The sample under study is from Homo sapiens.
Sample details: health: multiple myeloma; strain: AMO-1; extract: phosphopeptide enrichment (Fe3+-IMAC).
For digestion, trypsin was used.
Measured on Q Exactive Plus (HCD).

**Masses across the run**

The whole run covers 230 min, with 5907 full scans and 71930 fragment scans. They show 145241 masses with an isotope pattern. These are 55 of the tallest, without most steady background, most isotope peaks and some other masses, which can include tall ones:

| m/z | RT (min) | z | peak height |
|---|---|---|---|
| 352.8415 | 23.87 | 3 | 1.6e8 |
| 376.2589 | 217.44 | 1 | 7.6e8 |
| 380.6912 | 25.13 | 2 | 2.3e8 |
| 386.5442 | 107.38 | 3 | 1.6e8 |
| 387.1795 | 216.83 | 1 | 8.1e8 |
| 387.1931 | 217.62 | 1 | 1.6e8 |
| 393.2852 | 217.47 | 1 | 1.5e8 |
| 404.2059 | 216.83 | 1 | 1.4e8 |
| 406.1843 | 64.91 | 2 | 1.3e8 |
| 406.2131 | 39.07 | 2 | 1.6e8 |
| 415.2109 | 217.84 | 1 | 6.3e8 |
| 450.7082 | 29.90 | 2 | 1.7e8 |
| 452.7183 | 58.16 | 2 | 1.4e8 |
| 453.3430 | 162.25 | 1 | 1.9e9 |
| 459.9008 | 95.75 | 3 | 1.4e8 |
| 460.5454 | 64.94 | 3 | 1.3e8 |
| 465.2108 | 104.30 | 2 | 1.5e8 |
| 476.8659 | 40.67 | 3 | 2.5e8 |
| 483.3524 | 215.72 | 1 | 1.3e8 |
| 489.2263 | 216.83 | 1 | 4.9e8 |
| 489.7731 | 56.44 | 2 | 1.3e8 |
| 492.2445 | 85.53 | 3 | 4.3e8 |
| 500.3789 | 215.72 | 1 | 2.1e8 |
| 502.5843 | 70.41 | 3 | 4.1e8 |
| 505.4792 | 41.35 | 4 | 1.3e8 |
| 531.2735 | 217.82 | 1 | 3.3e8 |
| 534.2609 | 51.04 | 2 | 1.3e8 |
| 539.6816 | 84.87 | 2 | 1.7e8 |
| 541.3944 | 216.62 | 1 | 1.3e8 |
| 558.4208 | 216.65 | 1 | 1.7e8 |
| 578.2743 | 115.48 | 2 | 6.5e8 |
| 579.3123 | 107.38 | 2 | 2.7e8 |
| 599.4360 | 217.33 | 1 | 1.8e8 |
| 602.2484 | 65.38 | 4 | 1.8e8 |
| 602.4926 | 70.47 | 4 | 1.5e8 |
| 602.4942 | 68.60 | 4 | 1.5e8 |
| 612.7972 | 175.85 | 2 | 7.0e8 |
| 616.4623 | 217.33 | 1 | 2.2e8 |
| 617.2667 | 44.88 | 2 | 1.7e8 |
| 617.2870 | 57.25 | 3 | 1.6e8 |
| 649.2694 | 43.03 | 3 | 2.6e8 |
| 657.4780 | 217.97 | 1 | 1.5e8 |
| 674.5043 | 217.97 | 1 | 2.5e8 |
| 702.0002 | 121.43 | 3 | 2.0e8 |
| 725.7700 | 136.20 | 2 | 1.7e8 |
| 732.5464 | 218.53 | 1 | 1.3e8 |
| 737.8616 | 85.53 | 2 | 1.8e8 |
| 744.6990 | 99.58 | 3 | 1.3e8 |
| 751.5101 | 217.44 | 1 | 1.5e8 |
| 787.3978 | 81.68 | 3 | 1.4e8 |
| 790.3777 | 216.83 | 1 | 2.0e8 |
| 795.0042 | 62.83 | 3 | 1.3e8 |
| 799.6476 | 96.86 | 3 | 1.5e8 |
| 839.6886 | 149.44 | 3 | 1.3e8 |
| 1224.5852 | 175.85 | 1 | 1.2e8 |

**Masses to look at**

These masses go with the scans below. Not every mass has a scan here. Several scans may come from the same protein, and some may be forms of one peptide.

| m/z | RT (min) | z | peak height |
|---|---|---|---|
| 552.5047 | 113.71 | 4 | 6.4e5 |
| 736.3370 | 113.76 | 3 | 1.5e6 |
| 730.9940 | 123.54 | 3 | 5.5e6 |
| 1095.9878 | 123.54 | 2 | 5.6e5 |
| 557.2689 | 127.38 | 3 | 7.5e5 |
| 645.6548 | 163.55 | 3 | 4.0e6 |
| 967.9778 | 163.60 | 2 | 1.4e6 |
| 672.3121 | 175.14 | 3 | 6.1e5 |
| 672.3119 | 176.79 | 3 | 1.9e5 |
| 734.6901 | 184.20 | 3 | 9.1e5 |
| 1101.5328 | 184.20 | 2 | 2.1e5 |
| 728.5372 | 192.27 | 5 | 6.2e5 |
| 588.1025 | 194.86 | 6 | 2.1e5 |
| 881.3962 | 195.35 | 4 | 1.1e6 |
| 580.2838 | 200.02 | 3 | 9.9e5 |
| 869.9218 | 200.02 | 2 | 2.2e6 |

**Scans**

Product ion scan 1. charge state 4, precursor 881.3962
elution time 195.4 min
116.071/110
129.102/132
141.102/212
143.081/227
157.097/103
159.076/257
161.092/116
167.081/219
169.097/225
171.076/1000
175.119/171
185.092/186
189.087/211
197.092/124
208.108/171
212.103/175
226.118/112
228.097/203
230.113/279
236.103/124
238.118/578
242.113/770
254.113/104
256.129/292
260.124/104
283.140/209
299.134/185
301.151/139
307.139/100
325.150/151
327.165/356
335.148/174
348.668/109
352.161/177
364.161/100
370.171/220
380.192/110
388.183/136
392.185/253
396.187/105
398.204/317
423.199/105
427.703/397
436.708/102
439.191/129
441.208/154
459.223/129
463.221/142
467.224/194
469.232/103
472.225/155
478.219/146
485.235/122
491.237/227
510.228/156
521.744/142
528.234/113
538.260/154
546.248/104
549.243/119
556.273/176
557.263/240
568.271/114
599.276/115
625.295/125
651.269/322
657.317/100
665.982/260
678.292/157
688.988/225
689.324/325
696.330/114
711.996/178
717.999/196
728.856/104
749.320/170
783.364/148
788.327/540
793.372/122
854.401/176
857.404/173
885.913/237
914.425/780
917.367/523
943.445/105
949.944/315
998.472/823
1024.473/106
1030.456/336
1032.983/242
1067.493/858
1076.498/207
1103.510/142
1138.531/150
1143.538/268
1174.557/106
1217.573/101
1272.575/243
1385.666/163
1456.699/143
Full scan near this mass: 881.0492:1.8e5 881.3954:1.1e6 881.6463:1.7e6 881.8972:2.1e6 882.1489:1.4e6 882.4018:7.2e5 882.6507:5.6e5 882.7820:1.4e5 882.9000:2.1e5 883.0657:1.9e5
Plausible peptides:
  STAPSAAASASASAAASS(ph)PAGGGAEALELLEHC(cam)GVC(cam)R - 65%
  STAPSAAASAS(ph)ASAAASSPAGGGAEALELLEHC(cam)GVC(cam)R - 10%
  STAPSAAAS(ph)ASASAAASSPAGGGAEALELLEHC(cam)GVC(cam)R - 10%
Source protein: Transcription intermediary factor 1-beta (TRIM28, Q13263)
Fragments explained for the leading candidate: 171.076 is b2-H2O, 998.472 is y19 2+, 914.425 is y17 2+, 242.113 is b3-H2O, 238.118 is int. APS-H2O, 788.327 is y6, 917.367 is y7, 327.165 is int. APSA, 1030.456 is y8, 651.269 is y5, 398.204 is int. PSAAA, 949.944 is y18 2+, 256.129 is int. APS, 230.113 is int. SAA, 1143.538 is y9, 665.982 is y19 3+, 159.076 is int. SA, 1272.575 is y10, 1032.983 is y20-H3PO4 2+, 885.913 is y16 2+, 143.081 is int. AA, 491.237 is y4, 169.097 is int. AP, 167.081 is int. PS-H2O, 141.102 is int. AP-CO, 189.087 is b2, 283.140 is int. PAGG, 1076.498 is y21-H3PO4 2+, 185.092 is int. PS, 212.103 is int. SAA-H2O, 335.148 is y2, 857.404 is y15 2+, 175.119 is y1, 1385.666 is y11, 1456.699 is y12, 301.151 is int. SAAA, 129.102 is int. GV-CO, 793.372 is y13 2+, 485.235 is int. PSAAAS, 161.092 is a2, 568.271 is b7-H2O, 226.118 is int. PAG, 380.192 is int. LEH, 728.856 is y12 2+, 260.124 is b3, 157.097 is int. GV, 657.317 is b8

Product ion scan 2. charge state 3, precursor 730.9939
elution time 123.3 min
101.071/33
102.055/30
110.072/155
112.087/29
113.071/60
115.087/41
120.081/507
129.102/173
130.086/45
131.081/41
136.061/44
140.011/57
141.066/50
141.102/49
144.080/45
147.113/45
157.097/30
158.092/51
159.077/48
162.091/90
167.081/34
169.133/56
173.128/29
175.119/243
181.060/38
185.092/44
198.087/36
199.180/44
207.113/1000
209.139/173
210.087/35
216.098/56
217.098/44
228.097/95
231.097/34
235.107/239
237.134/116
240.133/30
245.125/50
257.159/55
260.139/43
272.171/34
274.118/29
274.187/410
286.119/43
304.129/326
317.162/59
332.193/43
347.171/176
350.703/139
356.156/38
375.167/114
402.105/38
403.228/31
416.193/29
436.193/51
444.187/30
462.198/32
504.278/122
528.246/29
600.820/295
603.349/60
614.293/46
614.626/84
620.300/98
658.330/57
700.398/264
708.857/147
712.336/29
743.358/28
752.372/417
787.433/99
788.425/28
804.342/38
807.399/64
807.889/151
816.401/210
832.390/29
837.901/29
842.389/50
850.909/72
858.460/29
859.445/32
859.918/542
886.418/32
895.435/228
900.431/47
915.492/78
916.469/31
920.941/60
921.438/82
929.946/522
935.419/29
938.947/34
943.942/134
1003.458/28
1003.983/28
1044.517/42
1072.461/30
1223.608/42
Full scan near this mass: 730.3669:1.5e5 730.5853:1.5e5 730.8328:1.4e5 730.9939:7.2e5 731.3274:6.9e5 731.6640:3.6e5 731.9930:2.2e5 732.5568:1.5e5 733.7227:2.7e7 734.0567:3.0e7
Plausible peptides:
  SFS(ph)ASQSTDREGASPVTEVR - 95%
Source protein: Zinc finger and BTB domain-containing protein 21 (ZBTB21, Q9ULJ3)
Peaks accounted for: 207.113 is a2, 859.918 is y16 2+, 929.946 is y18-H3PO4 2+, 120.081 is immonium F, 752.372 is y14 2+, 274.187 is y2, 304.129 is b3-H3PO4, 600.820 is y11 2+, 700.398 is y6, 175.119 is y1, 235.107 is b2, 895.435 is y17 2+, 816.401 is y15 2+, 807.889 is y15-NH3 2+, 708.857 is y13 2+, 350.703 is y6 2+, 504.278 is y4, 375.167 is b4-H3PO4, 787.433 is y7, 915.492 is y9, 850.909 is y16-H2O 2+, 807.399 is y15-H2O 2+, 603.349 is y5, 658.330 is y12 2+, 216.098 is int. SQ, 257.159 is y2-NH3, 158.092 is y1-NH3, 141.066 is int. AS-H2O, 159.077 is int. AS, 185.092 is int. SP, 217.098 is b2-H2O, 131.081 is int. AS-CO, 402.105 is b3, 198.087 is int. SQ-H2O, 167.081 is int. SP-H2O, 231.097 is int. TE, 101.071 is immonium Q, 462.198 is b5-H3PO4, 403.228 is y3, 157.097 is int. SP-CO, 102.055 is immonium E, 858.460 is y8, 112.087 is immonium R-NH3

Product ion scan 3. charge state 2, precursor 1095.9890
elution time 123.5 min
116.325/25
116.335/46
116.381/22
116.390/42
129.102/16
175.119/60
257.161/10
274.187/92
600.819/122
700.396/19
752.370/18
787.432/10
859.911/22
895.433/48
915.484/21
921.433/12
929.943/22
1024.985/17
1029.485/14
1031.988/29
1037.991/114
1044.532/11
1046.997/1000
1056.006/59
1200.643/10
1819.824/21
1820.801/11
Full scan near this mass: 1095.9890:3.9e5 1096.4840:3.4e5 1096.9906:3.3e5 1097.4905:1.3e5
The same neutral mass as scan 2, at another charge and at about the same time. Recurring here: that scan's y2, y6, y7, y9, y11 2+, y14 2+, y16 2+ and y17 2+.
Plausible peptides:
  SFS(ph)ASQSTDREGASPVTEVR - 90%
  S(ph)FSASQSTDREGASPVTEVR - 10%
Source protein: Zinc finger and BTB domain-containing protein 21 (ZBTB21, Q9ULJ3)
Fragments explained for the leading candidate: 1046.997 is precursor-H3PO4 2+, 600.819 is y11 2+, 274.187 is y2, 175.119 is y1, 895.433 is y17 2+, 929.943 is y18-H3PO4 2+, 859.911 is y16 2+, 915.484 is y9, 1819.824 is b18-H3PO4, 700.396 is y6, 752.370 is y14 2+, 1044.532 is y10, 787.432 is y7, 1200.643 is y11, 257.161 is y2-NH3

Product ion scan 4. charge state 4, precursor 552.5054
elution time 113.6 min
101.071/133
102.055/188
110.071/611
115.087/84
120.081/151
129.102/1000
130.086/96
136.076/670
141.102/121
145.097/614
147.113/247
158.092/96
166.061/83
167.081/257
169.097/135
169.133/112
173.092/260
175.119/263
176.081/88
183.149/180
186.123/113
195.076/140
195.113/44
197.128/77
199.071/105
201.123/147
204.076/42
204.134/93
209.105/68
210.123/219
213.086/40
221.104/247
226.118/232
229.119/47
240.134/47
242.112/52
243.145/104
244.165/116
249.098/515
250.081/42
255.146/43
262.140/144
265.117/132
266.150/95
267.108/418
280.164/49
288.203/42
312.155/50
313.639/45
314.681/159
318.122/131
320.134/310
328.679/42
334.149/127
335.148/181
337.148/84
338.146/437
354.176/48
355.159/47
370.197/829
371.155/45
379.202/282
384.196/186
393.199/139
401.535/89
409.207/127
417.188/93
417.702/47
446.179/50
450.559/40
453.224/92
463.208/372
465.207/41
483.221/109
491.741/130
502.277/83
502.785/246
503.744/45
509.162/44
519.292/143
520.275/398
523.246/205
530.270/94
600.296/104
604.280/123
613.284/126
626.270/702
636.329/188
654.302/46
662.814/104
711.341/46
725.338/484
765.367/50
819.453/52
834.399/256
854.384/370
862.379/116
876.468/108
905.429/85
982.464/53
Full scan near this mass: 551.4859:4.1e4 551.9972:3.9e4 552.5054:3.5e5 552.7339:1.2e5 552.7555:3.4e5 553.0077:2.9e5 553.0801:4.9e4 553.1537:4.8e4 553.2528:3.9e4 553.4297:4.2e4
Plausible peptides:
  EHAPLAS(ph)PVENKEVYQC(cam)R - 99%
Source protein: Zinc finger and BTB domain-containing protein 21 (ZBTB21, Q9ULJ3)
Peaks accounted for: 626.270 is y4, 136.076 is immonium Y, 110.071 is immonium H, 249.098 is b2-H2O, 725.338 is y5, 338.146 is b3, 267.108 is b2, 520.275 is int. KEVY, 463.208 is y3, 854.384 is y6, 320.134 is b3-H2O, 175.119 is y1, 102.055 is a1, 335.148 is y2, 393.199 is b8-H3PO4 2+, 101.071 is immonium Q, 318.122 is y2-NH3, 491.741 is y7 2+, 613.284 is y9 2+, 604.280 is y9-H2O 2+, 662.814 is y10 2+, 158.092 is y1-NH3, 530.270 is b5-H2O, 417.188 is b4-H2O, 446.179 is y3-NH3, 711.341 is y11 2+, 654.302 is y10-NH3 2+, 313.639 is y4 2+

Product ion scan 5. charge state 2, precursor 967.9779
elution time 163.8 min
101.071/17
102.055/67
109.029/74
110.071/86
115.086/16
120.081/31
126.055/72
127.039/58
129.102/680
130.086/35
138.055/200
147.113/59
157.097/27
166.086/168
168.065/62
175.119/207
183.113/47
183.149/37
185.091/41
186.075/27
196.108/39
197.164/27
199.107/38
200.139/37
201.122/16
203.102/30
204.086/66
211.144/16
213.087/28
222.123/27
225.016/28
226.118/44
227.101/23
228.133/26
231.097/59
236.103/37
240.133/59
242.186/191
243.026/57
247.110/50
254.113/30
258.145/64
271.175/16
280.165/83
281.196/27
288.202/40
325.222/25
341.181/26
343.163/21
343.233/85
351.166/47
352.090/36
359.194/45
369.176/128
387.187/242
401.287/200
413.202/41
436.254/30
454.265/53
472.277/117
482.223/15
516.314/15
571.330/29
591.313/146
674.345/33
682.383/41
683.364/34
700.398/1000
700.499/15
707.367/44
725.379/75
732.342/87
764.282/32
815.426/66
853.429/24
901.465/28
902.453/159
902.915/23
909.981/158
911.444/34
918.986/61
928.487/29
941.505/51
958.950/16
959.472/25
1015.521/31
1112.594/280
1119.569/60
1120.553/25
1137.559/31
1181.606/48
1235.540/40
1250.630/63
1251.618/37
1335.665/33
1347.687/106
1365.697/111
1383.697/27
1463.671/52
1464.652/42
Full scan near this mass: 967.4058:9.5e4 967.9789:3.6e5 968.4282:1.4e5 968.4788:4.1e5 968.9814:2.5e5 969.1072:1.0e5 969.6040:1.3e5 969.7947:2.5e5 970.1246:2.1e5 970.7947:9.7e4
Plausible peptides:
  IKTEPSS(ph)PLSDPSDIIR - 95%
Source protein: Zinc finger and BTB domain-containing protein 21 (ZBTB21, Q9ULJ3)
Peaks accounted for: 700.398 is y6, 1112.594 is y10, 175.119 is y1, 401.287 is y3, 242.186 is b2, 902.453 is y8, 591.313 is y11-H3PO4 2+, 472.277 is b4, 1365.697 is y13-H3PO4, 732.342 is y13 2+, 343.233 is b3, 725.379 is b7-H3PO4, 102.055 is immonium E, 815.426 is y7, 918.986 is precursor-H3PO4 2+, 231.097 is int. TE, 454.265 is b4-H2O, 1463.671 is y13, 1181.606 is y11-H3PO4, 183.113 is int. LS-H2O, 359.194 is int. KTE, 413.202 is int. PLSD, 185.091 is int. PS, 682.383 is y6-H2O, 288.202 is y2, 199.107 is int. EP-CO, 183.149 is int. PL-CO, 352.090 is int. PSS(ph), 203.102 is int. TE-CO, 213.087 is int. DP, 157.097 is int. PS-CO, 341.181 is int. KTE-H2O, 325.222 is b3-H2O, 959.472 is precursor-NH3 2+, 902.915 is y16-NH3 2+, 227.101 is int. EP, 201.122 is int. LS, 211.144 is int. PL, 271.175 is y2-NH3, 516.314 is y4

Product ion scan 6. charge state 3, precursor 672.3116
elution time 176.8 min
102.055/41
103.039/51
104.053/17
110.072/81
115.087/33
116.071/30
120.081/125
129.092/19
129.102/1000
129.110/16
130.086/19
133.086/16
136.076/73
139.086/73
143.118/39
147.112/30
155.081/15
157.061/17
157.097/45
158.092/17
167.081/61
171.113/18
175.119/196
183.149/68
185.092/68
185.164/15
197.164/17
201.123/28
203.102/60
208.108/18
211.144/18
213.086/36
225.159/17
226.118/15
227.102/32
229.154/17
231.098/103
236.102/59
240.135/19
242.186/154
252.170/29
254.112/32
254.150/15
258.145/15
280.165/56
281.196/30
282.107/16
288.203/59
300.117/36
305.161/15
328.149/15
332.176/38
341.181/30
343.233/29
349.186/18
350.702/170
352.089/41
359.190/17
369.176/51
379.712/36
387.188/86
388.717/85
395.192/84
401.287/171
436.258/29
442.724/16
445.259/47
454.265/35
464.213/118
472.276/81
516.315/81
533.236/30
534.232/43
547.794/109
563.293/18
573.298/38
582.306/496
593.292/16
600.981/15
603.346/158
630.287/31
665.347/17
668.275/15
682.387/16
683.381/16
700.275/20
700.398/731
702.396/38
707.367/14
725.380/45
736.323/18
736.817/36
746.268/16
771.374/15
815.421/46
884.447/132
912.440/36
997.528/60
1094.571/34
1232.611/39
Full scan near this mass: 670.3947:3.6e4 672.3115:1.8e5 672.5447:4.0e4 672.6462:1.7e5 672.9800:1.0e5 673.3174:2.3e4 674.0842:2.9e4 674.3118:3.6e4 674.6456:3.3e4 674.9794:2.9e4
Relative to scan 5, this peptide measures about 79.97 Da heavier. The peaks in common include that scan's b3, b4, y1, y2, y3, y4, y6 and y7.
Plausible peptides:
  IKTEPS(ph)SPLS(ph)DPSDIIR - 50%
  IKTEPSS(ph)PLS(ph)DPSDIIR - 45%
Source protein: Zinc finger and BTB domain-containing protein 21 (ZBTB21, Q9ULJ3)
Fragments explained for the leading candidate: 700.398 is y6, 175.119 is y1, 401.287 is y3, 350.702 is y6 2+, 603.346 is y5, 242.186 is b2, 884.447 is y8-H3PO4, 547.794 is y10-H3PO4 2+, 516.315 is y4, 472.276 is b4, 997.528 is y9-H3PO4, 288.203 is y2, 815.421 is y7, 725.380 is b7-H3PO4, 102.055 is immonium E, 352.089 is int. PS(ph)S, 300.117 is int. DPS, 454.265 is b4-H2O, 341.181 is int. KTE-H2O, 343.233 is b3, 736.323 is b6, 158.092 is y1-NH3, 225.159 is b2-NH3, 359.190 is int. KTE, 282.107 is int. DPS-H2O, 442.724 is y8-H3PO4 2+, 682.387 is y6-H2O, 328.149 is int. TEP

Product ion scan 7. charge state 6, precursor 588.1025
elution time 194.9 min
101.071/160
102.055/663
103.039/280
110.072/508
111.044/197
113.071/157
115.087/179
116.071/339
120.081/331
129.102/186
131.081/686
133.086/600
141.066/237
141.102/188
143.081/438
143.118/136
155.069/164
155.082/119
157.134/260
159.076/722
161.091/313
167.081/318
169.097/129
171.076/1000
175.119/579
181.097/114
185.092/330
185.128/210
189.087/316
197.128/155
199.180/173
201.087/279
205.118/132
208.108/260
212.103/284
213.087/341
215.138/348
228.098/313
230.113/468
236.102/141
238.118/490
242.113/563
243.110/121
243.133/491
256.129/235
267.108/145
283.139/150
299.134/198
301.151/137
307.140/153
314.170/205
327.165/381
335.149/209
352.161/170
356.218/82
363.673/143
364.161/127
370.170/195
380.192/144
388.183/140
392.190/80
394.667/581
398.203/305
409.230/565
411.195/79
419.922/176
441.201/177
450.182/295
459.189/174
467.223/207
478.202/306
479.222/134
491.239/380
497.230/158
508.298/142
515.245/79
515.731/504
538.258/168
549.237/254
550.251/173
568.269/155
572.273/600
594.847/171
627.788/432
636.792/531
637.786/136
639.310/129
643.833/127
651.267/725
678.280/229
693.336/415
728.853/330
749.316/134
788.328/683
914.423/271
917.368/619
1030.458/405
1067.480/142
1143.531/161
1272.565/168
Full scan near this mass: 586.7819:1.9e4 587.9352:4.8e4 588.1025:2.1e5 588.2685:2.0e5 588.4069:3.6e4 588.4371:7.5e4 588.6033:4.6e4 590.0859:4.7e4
Plausible peptides:
  STAPSAAASASASAAASS(ph)PAGGGAEALELLEHC(cam)GVC(cam)R picked at isotope +1 - 30%
  STAPSAAAS(ph)ASASAAASSPAGGGAEALELLEHC(cam)GVC(cam)R picked at isotope +1 - 20%
  STAPSAAASAS(ph)ASAAASSPAGGGAEALELLEHC(cam)GVC(cam)R picked at isotope +1 - 15%
  STAPSAAASASASAAAS(ph)SPAGGGAEALELLEHC(cam)GVC(cam)R picked at isotope +1 - 10%
Source protein: Transcription intermediary factor 1-beta (TRIM28, Q13263), if the peptide is right
Fragments explained for the leading candidate: 171.076 is b2-H2O, 651.267 is y5, 788.328 is y6, 102.055 is immonium E, 917.368 is y7, 572.273 is y9 2+, 394.667 is y6 2+, 175.119 is y1, 242.113 is b3-H2O, 636.792 is y10 2+, 110.072 is immonium H, 515.731 is y8 2+, 238.118 is int. APS-H2O, 230.113 is int. SAA, 627.788 is y10-H2O 2+, 693.336 is y11 2+, 1030.458 is y8, 327.165 is int. APSA, 491.239 is y4, 728.853 is y12 2+, 189.087 is b2, 161.091 is a2, 398.203 is int. PSAAA, 450.182 is y7-H2O 2+, 212.103 is int. SAA-H2O, 914.423 is y17 2+, 256.129 is int. APS, 335.149 is y2, 314.170 is int. EAL, 459.189 is y7 2+, 1143.531 is y9, 497.230 is b6-H2O, 568.269 is b7-H2O, 283.139 is int. PAGG, 380.192 is int. LEH, 301.151 is int. SAAA, 639.310 is b8-H2O, 243.110 is int. AGGG, 356.218 is int. LEL, 411.195 is int. PAGGGA, 515.245 is b6

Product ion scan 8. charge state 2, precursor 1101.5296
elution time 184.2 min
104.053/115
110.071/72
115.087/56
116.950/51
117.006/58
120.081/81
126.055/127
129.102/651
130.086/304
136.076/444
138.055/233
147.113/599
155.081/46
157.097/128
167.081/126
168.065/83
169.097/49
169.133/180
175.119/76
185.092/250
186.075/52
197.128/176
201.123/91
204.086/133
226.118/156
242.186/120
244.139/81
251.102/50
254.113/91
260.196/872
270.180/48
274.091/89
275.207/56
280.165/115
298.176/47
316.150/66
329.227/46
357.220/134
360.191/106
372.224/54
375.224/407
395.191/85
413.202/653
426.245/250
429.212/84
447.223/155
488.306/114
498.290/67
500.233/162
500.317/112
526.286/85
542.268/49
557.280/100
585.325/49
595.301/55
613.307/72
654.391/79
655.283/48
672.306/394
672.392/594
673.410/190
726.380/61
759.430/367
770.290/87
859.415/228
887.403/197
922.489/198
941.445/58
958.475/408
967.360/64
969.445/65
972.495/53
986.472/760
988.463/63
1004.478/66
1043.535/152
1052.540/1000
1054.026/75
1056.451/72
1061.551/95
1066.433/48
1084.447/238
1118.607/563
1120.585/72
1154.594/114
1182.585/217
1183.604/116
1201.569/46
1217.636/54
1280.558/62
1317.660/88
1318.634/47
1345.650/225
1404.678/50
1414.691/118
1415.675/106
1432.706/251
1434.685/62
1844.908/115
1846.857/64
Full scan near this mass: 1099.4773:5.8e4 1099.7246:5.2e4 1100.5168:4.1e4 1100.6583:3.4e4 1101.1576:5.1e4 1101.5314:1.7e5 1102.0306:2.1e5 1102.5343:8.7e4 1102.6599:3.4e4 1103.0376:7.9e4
Plausible peptides:
  RSLS(ph)MDSQVPVYSPSIDLK - 95%
Source protein: Zinc finger and BTB domain-containing protein 21 (ZBTB21, Q9ULJ3)
Peaks accounted for: 1052.540 is precursor-H3PO4 2+, 260.196 is y2, 986.472 is b9-H3PO4, 413.202 is int. PSID, 129.102 is y1-H2O, 147.113 is y1, 672.392 is y6, 1118.607 is y10, 136.076 is immonium Y, 375.224 is y3, 672.306 is b6-H3PO4, 759.430 is y7, 130.086 is y1-NH3, 185.092 is int. SP, 426.245 is b4-H3PO4, 1084.447 is b9, 1345.650 is b12-H3PO4, 1182.585 is b11-H3PO4, 922.489 is y8, 887.403 is b8-H3PO4, 169.133 is int. VP-CO, 197.128 is int. VP, 447.223 is int. PVYS, 357.220 is b3, 157.097 is int. SP-CO, 167.081 is int. SP-H2O, 242.186 is y2-H2O, 104.053 is immonium M, 280.165 is int. PSI-H2O, 488.306 is y4, 360.191 is int. PVY, 557.280 is b5-H3PO4, 201.123 is int. SL, 770.290 is b6, 526.286 is int. PSIDL, 244.139 is b2, 1056.451 is a9, 316.150 is int. SID, 967.360 is b8-H2O, 1280.558 is b11, 251.102 is int. YS, 542.268 is b10-H3PO4 2+, 1066.433 is b9-H2O, 298.176 is int. PSI, 329.227 is a3

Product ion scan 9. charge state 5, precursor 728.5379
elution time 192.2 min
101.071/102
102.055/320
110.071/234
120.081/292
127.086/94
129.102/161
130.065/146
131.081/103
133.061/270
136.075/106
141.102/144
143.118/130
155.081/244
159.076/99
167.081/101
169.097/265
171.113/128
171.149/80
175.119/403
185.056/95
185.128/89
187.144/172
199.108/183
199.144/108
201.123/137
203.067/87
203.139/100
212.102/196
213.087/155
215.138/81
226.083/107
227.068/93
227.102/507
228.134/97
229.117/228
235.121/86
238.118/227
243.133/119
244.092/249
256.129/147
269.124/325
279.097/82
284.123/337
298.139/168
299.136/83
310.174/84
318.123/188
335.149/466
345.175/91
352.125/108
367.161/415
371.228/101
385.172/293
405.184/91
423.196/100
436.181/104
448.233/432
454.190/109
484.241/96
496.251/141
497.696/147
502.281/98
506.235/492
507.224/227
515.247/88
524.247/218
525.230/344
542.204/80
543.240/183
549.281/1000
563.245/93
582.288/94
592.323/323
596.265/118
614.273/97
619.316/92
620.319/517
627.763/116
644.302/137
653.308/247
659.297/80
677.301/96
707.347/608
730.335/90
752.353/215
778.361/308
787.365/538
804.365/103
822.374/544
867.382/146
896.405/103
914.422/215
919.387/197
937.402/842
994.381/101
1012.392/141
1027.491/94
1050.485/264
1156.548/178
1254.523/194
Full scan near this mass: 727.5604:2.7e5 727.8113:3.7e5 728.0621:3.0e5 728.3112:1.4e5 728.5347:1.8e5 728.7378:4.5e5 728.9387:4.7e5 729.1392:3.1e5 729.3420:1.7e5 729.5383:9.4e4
Plausible peptides:
  LAS(ph)PSGSTSSGLEVVAPEGTSAPGGGPGTLDDSATIC(cam)R - 75%
Source protein: Transcription intermediary factor 1-beta (TRIM28, Q13263), if the peptide is right
Peaks accounted for: 549.281 is y4, 937.402 is y8, 707.347 is y6, 822.374 is y7, 787.365 is y16 2+, 620.319 is y5, 227.102 is int. PE, 335.149 is y2, 448.233 is y3, 175.119 is y1, 284.123 is int. PEG, 269.124 is int. PGGG, 102.055 is immonium E, 778.361 is y16-H2O 2+, 385.172 is int. PEGT, 169.097 is int. AP, 1050.485 is y9, 653.308 is y12 2+, 155.081 is int. PG, 229.117 is int. EV, 238.118 is int. SAP-H2O, 914.422 is b11-H3PO4, 919.387 is y8-H2O, 212.102 is int. PGG, 1254.523 is b13, 318.123 is y2-NH3, 543.240 is int. PEGTSA, 199.108 is int. PE-CO, 1156.548 is b13-H3PO4, 187.144 is int. TL-CO, 298.139 is int. APE, 256.129 is int. SAP, 141.102 is int. AP-CO, 1012.392 is b11, 201.123 is int. EV-CO, 644.302 is y12-H2O 2+, 143.118 is int. GL-CO, 171.113 is int. GL, 243.133 is int. LE, 596.265 is y11-NH3 2+, 352.125 is b3, 199.144 is int. VV, 804.365 is y7-H2O, 131.081 is int. GT-CO, 994.381 is b11-H2O, 423.196 is int. PGGGPG, 159.076 is int. GT, 484.241 is int. PGTLD, 185.056 is int. DS-H2O, 127.086 is int. PG-CO, 582.288 is b7-H3PO4, 345.175 is y6-H2O 2+, 185.128 is b2, 203.067 is int. DS, 215.138 is int. TL, 171.149 is int. VV-CO

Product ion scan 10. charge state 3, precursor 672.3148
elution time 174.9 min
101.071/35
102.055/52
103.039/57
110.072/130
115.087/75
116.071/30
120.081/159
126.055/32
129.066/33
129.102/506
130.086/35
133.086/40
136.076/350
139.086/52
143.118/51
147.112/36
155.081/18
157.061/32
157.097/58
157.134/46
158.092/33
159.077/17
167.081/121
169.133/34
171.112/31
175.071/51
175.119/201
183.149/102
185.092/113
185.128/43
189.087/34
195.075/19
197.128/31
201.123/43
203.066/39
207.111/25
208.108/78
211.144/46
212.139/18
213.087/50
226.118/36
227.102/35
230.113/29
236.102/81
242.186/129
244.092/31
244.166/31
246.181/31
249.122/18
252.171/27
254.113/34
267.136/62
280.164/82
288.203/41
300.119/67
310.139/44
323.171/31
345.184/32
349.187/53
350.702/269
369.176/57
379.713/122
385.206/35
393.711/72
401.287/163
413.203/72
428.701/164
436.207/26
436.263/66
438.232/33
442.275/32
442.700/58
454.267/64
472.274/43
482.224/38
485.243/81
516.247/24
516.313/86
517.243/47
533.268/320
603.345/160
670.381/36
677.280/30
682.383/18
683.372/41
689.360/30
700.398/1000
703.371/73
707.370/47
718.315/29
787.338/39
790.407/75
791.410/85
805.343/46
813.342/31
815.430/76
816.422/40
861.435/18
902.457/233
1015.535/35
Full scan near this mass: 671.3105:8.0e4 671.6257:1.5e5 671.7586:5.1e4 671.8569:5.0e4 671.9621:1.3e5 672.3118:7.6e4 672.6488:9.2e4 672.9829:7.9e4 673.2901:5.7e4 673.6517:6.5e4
Compared with scan 5, the neutral mass is about 79.98 Da heavier. Shared peaks include scan 5's b4, y1, y2, y3, y4, y6, y7 and y8.
Plausible peptides:
  IKTEPS(ph)S(ph)PLSDPSDIIR - 80%
  IKT(ph)EPSS(ph)PLSDPSDIIR - 5%
Source protein: Zinc finger and BTB domain-containing protein 21 (ZBTB21, Q9ULJ3)
Fragments explained for the leading candidate: 700.398 is y6, 350.702 is y6 2+, 902.457 is y8, 175.119 is y1, 401.287 is y3, 603.345 is y5, 242.186 is b2, 516.313 is y4, 815.430 is y7, 413.203 is int. PLSD, 300.119 is int. SDP, 454.267 is b4-H2O, 102.055 is immonium E, 805.343 is b7-H3PO4, 472.274 is b4, 288.203 is y2, 683.372 is y6-NH3, 1015.535 is y9, 158.092 is y1-NH3, 718.315 is b6-H2O, 682.383 is y6-H2O

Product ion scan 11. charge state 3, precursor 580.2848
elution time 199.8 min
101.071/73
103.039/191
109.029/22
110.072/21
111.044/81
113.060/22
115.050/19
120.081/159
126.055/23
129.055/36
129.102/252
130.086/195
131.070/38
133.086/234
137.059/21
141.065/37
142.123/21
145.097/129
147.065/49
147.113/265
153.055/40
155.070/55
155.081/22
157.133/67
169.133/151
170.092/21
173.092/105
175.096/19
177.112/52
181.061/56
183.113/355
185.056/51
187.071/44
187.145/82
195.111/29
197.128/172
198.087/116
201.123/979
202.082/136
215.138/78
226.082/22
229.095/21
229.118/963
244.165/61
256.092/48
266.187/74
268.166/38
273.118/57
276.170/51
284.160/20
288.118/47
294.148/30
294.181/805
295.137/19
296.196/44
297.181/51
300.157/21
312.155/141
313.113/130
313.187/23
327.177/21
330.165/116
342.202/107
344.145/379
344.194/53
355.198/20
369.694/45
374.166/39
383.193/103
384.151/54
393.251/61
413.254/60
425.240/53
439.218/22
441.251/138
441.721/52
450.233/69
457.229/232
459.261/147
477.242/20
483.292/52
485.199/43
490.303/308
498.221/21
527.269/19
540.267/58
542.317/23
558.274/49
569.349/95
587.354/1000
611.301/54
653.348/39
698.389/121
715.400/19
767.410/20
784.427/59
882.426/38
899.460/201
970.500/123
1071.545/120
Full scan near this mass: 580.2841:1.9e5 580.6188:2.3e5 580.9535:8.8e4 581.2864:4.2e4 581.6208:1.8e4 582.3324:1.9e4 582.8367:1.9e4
Plausible peptides:
  LDLDLTADS(ph)QPPVFK - 99%
Source protein: Transcription intermediary factor 1-beta (TRIM28, Q13263)
Peaks accounted for: 587.354 is y5, 201.123 is a2, 229.118 is b2, 294.181 is y2, 344.145 is int. DLD, 490.303 is y4, 147.113 is y1, 129.102 is y1-H2O, 457.229 is b4, 899.460 is y8-H3PO4, 130.086 is y1-NH3, 197.128 is y3 2+, 120.081 is immonium F, 312.155 is int. DLT-H2O, 441.251 is int. PPVF, 145.097 is int. TA-CO, 970.500 is y9-H3PO4, 698.389 is y6-NH3, 1071.545 is y10-H3PO4, 330.165 is int. DLT, 342.202 is b3, 173.092 is int. TA, 187.145 is int. LT-CO, 215.138 is int. LT, 101.071 is immonium Q, 450.233 is y8-H3PO4 2+, 393.251 is y3, 784.427 is y7-H3PO4, 344.194 is int. PVF, 276.170 is y2-H2O, 288.118 is int. TAD, 187.071 is int. AD, 653.348 is b6-H2O, 195.111 is int. PP, 439.218 is b4-H2O, 155.081 is int. TA-H2O

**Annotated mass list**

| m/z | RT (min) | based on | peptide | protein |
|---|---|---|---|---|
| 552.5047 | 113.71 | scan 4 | EHAPLAS(ph)PVENKEVYQC(cam)R | ZBTB21 |
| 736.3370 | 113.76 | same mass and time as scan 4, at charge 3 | EHAPLAS(ph)PVENKEVYQC(cam)R | ZBTB21 |
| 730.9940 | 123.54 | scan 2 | SFS(ph)ASQSTDREGASPVTEVR | ZBTB21 |
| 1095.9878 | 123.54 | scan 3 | SFS(ph)ASQSTDREGASPVTEVR (site uncertain) | ZBTB21 |
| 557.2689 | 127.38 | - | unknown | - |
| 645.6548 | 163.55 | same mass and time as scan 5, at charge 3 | IKTEPSS(ph)PLSDPSDIIR | ZBTB21 |
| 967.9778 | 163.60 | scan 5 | IKTEPSS(ph)PLSDPSDIIR | ZBTB21 |
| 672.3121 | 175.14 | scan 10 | IKTEPS(ph)S(ph)PLSDPSDIIR (site uncertain) | ZBTB21 |
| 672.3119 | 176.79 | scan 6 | IKTEPS(ph)SPLS(ph)DPSDIIR (site uncertain) | ZBTB21 |
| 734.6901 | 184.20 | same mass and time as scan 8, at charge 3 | RSLS(ph)MDSQVPVYSPSIDLK | ZBTB21 |
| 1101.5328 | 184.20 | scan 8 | RSLS(ph)MDSQVPVYSPSIDLK | ZBTB21 |
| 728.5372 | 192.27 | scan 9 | LAS(ph)PSGSTSSGLEVVAPEGTSAPGGGPGTLDDSATIC(cam)R (uncertain) | TRIM28, if the peptide is right |
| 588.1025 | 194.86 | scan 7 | STAPSAAASASASAAASS(ph)PAGGGAEALELLEHC(cam)GVC(cam)R picked at isotope +1 (only a guess) | TRIM28, if the peptide is right |
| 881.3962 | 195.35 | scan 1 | STAPSAAASASASAAASS(ph)PAGGGAEALELLEHC(cam)GVC(cam)R (site uncertain) | TRIM28 |
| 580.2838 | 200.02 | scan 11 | LDLDLTADS(ph)QPPVFK | TRIM28 |
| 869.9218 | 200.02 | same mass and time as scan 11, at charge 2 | LDLDLTADS(ph)QPPVFK | TRIM28 |

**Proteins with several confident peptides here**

- Scans 1 and 11: 2 peptides of Transcription intermediary factor 1-beta (TRIM28, Q13263). These scans cover residues 33-69 and 493-507 of its 835 residues. Scans 7 and 9 may belong here too.
- Scans 2, 3, 4, 5, 6, 8 and 10: 4 peptides of Zinc finger and BTB domain-containing protein 21 (ZBTB21, Q9ULJ3). These scans cover residues 342-360, 409-445 and 708-725 of its 1066 residues.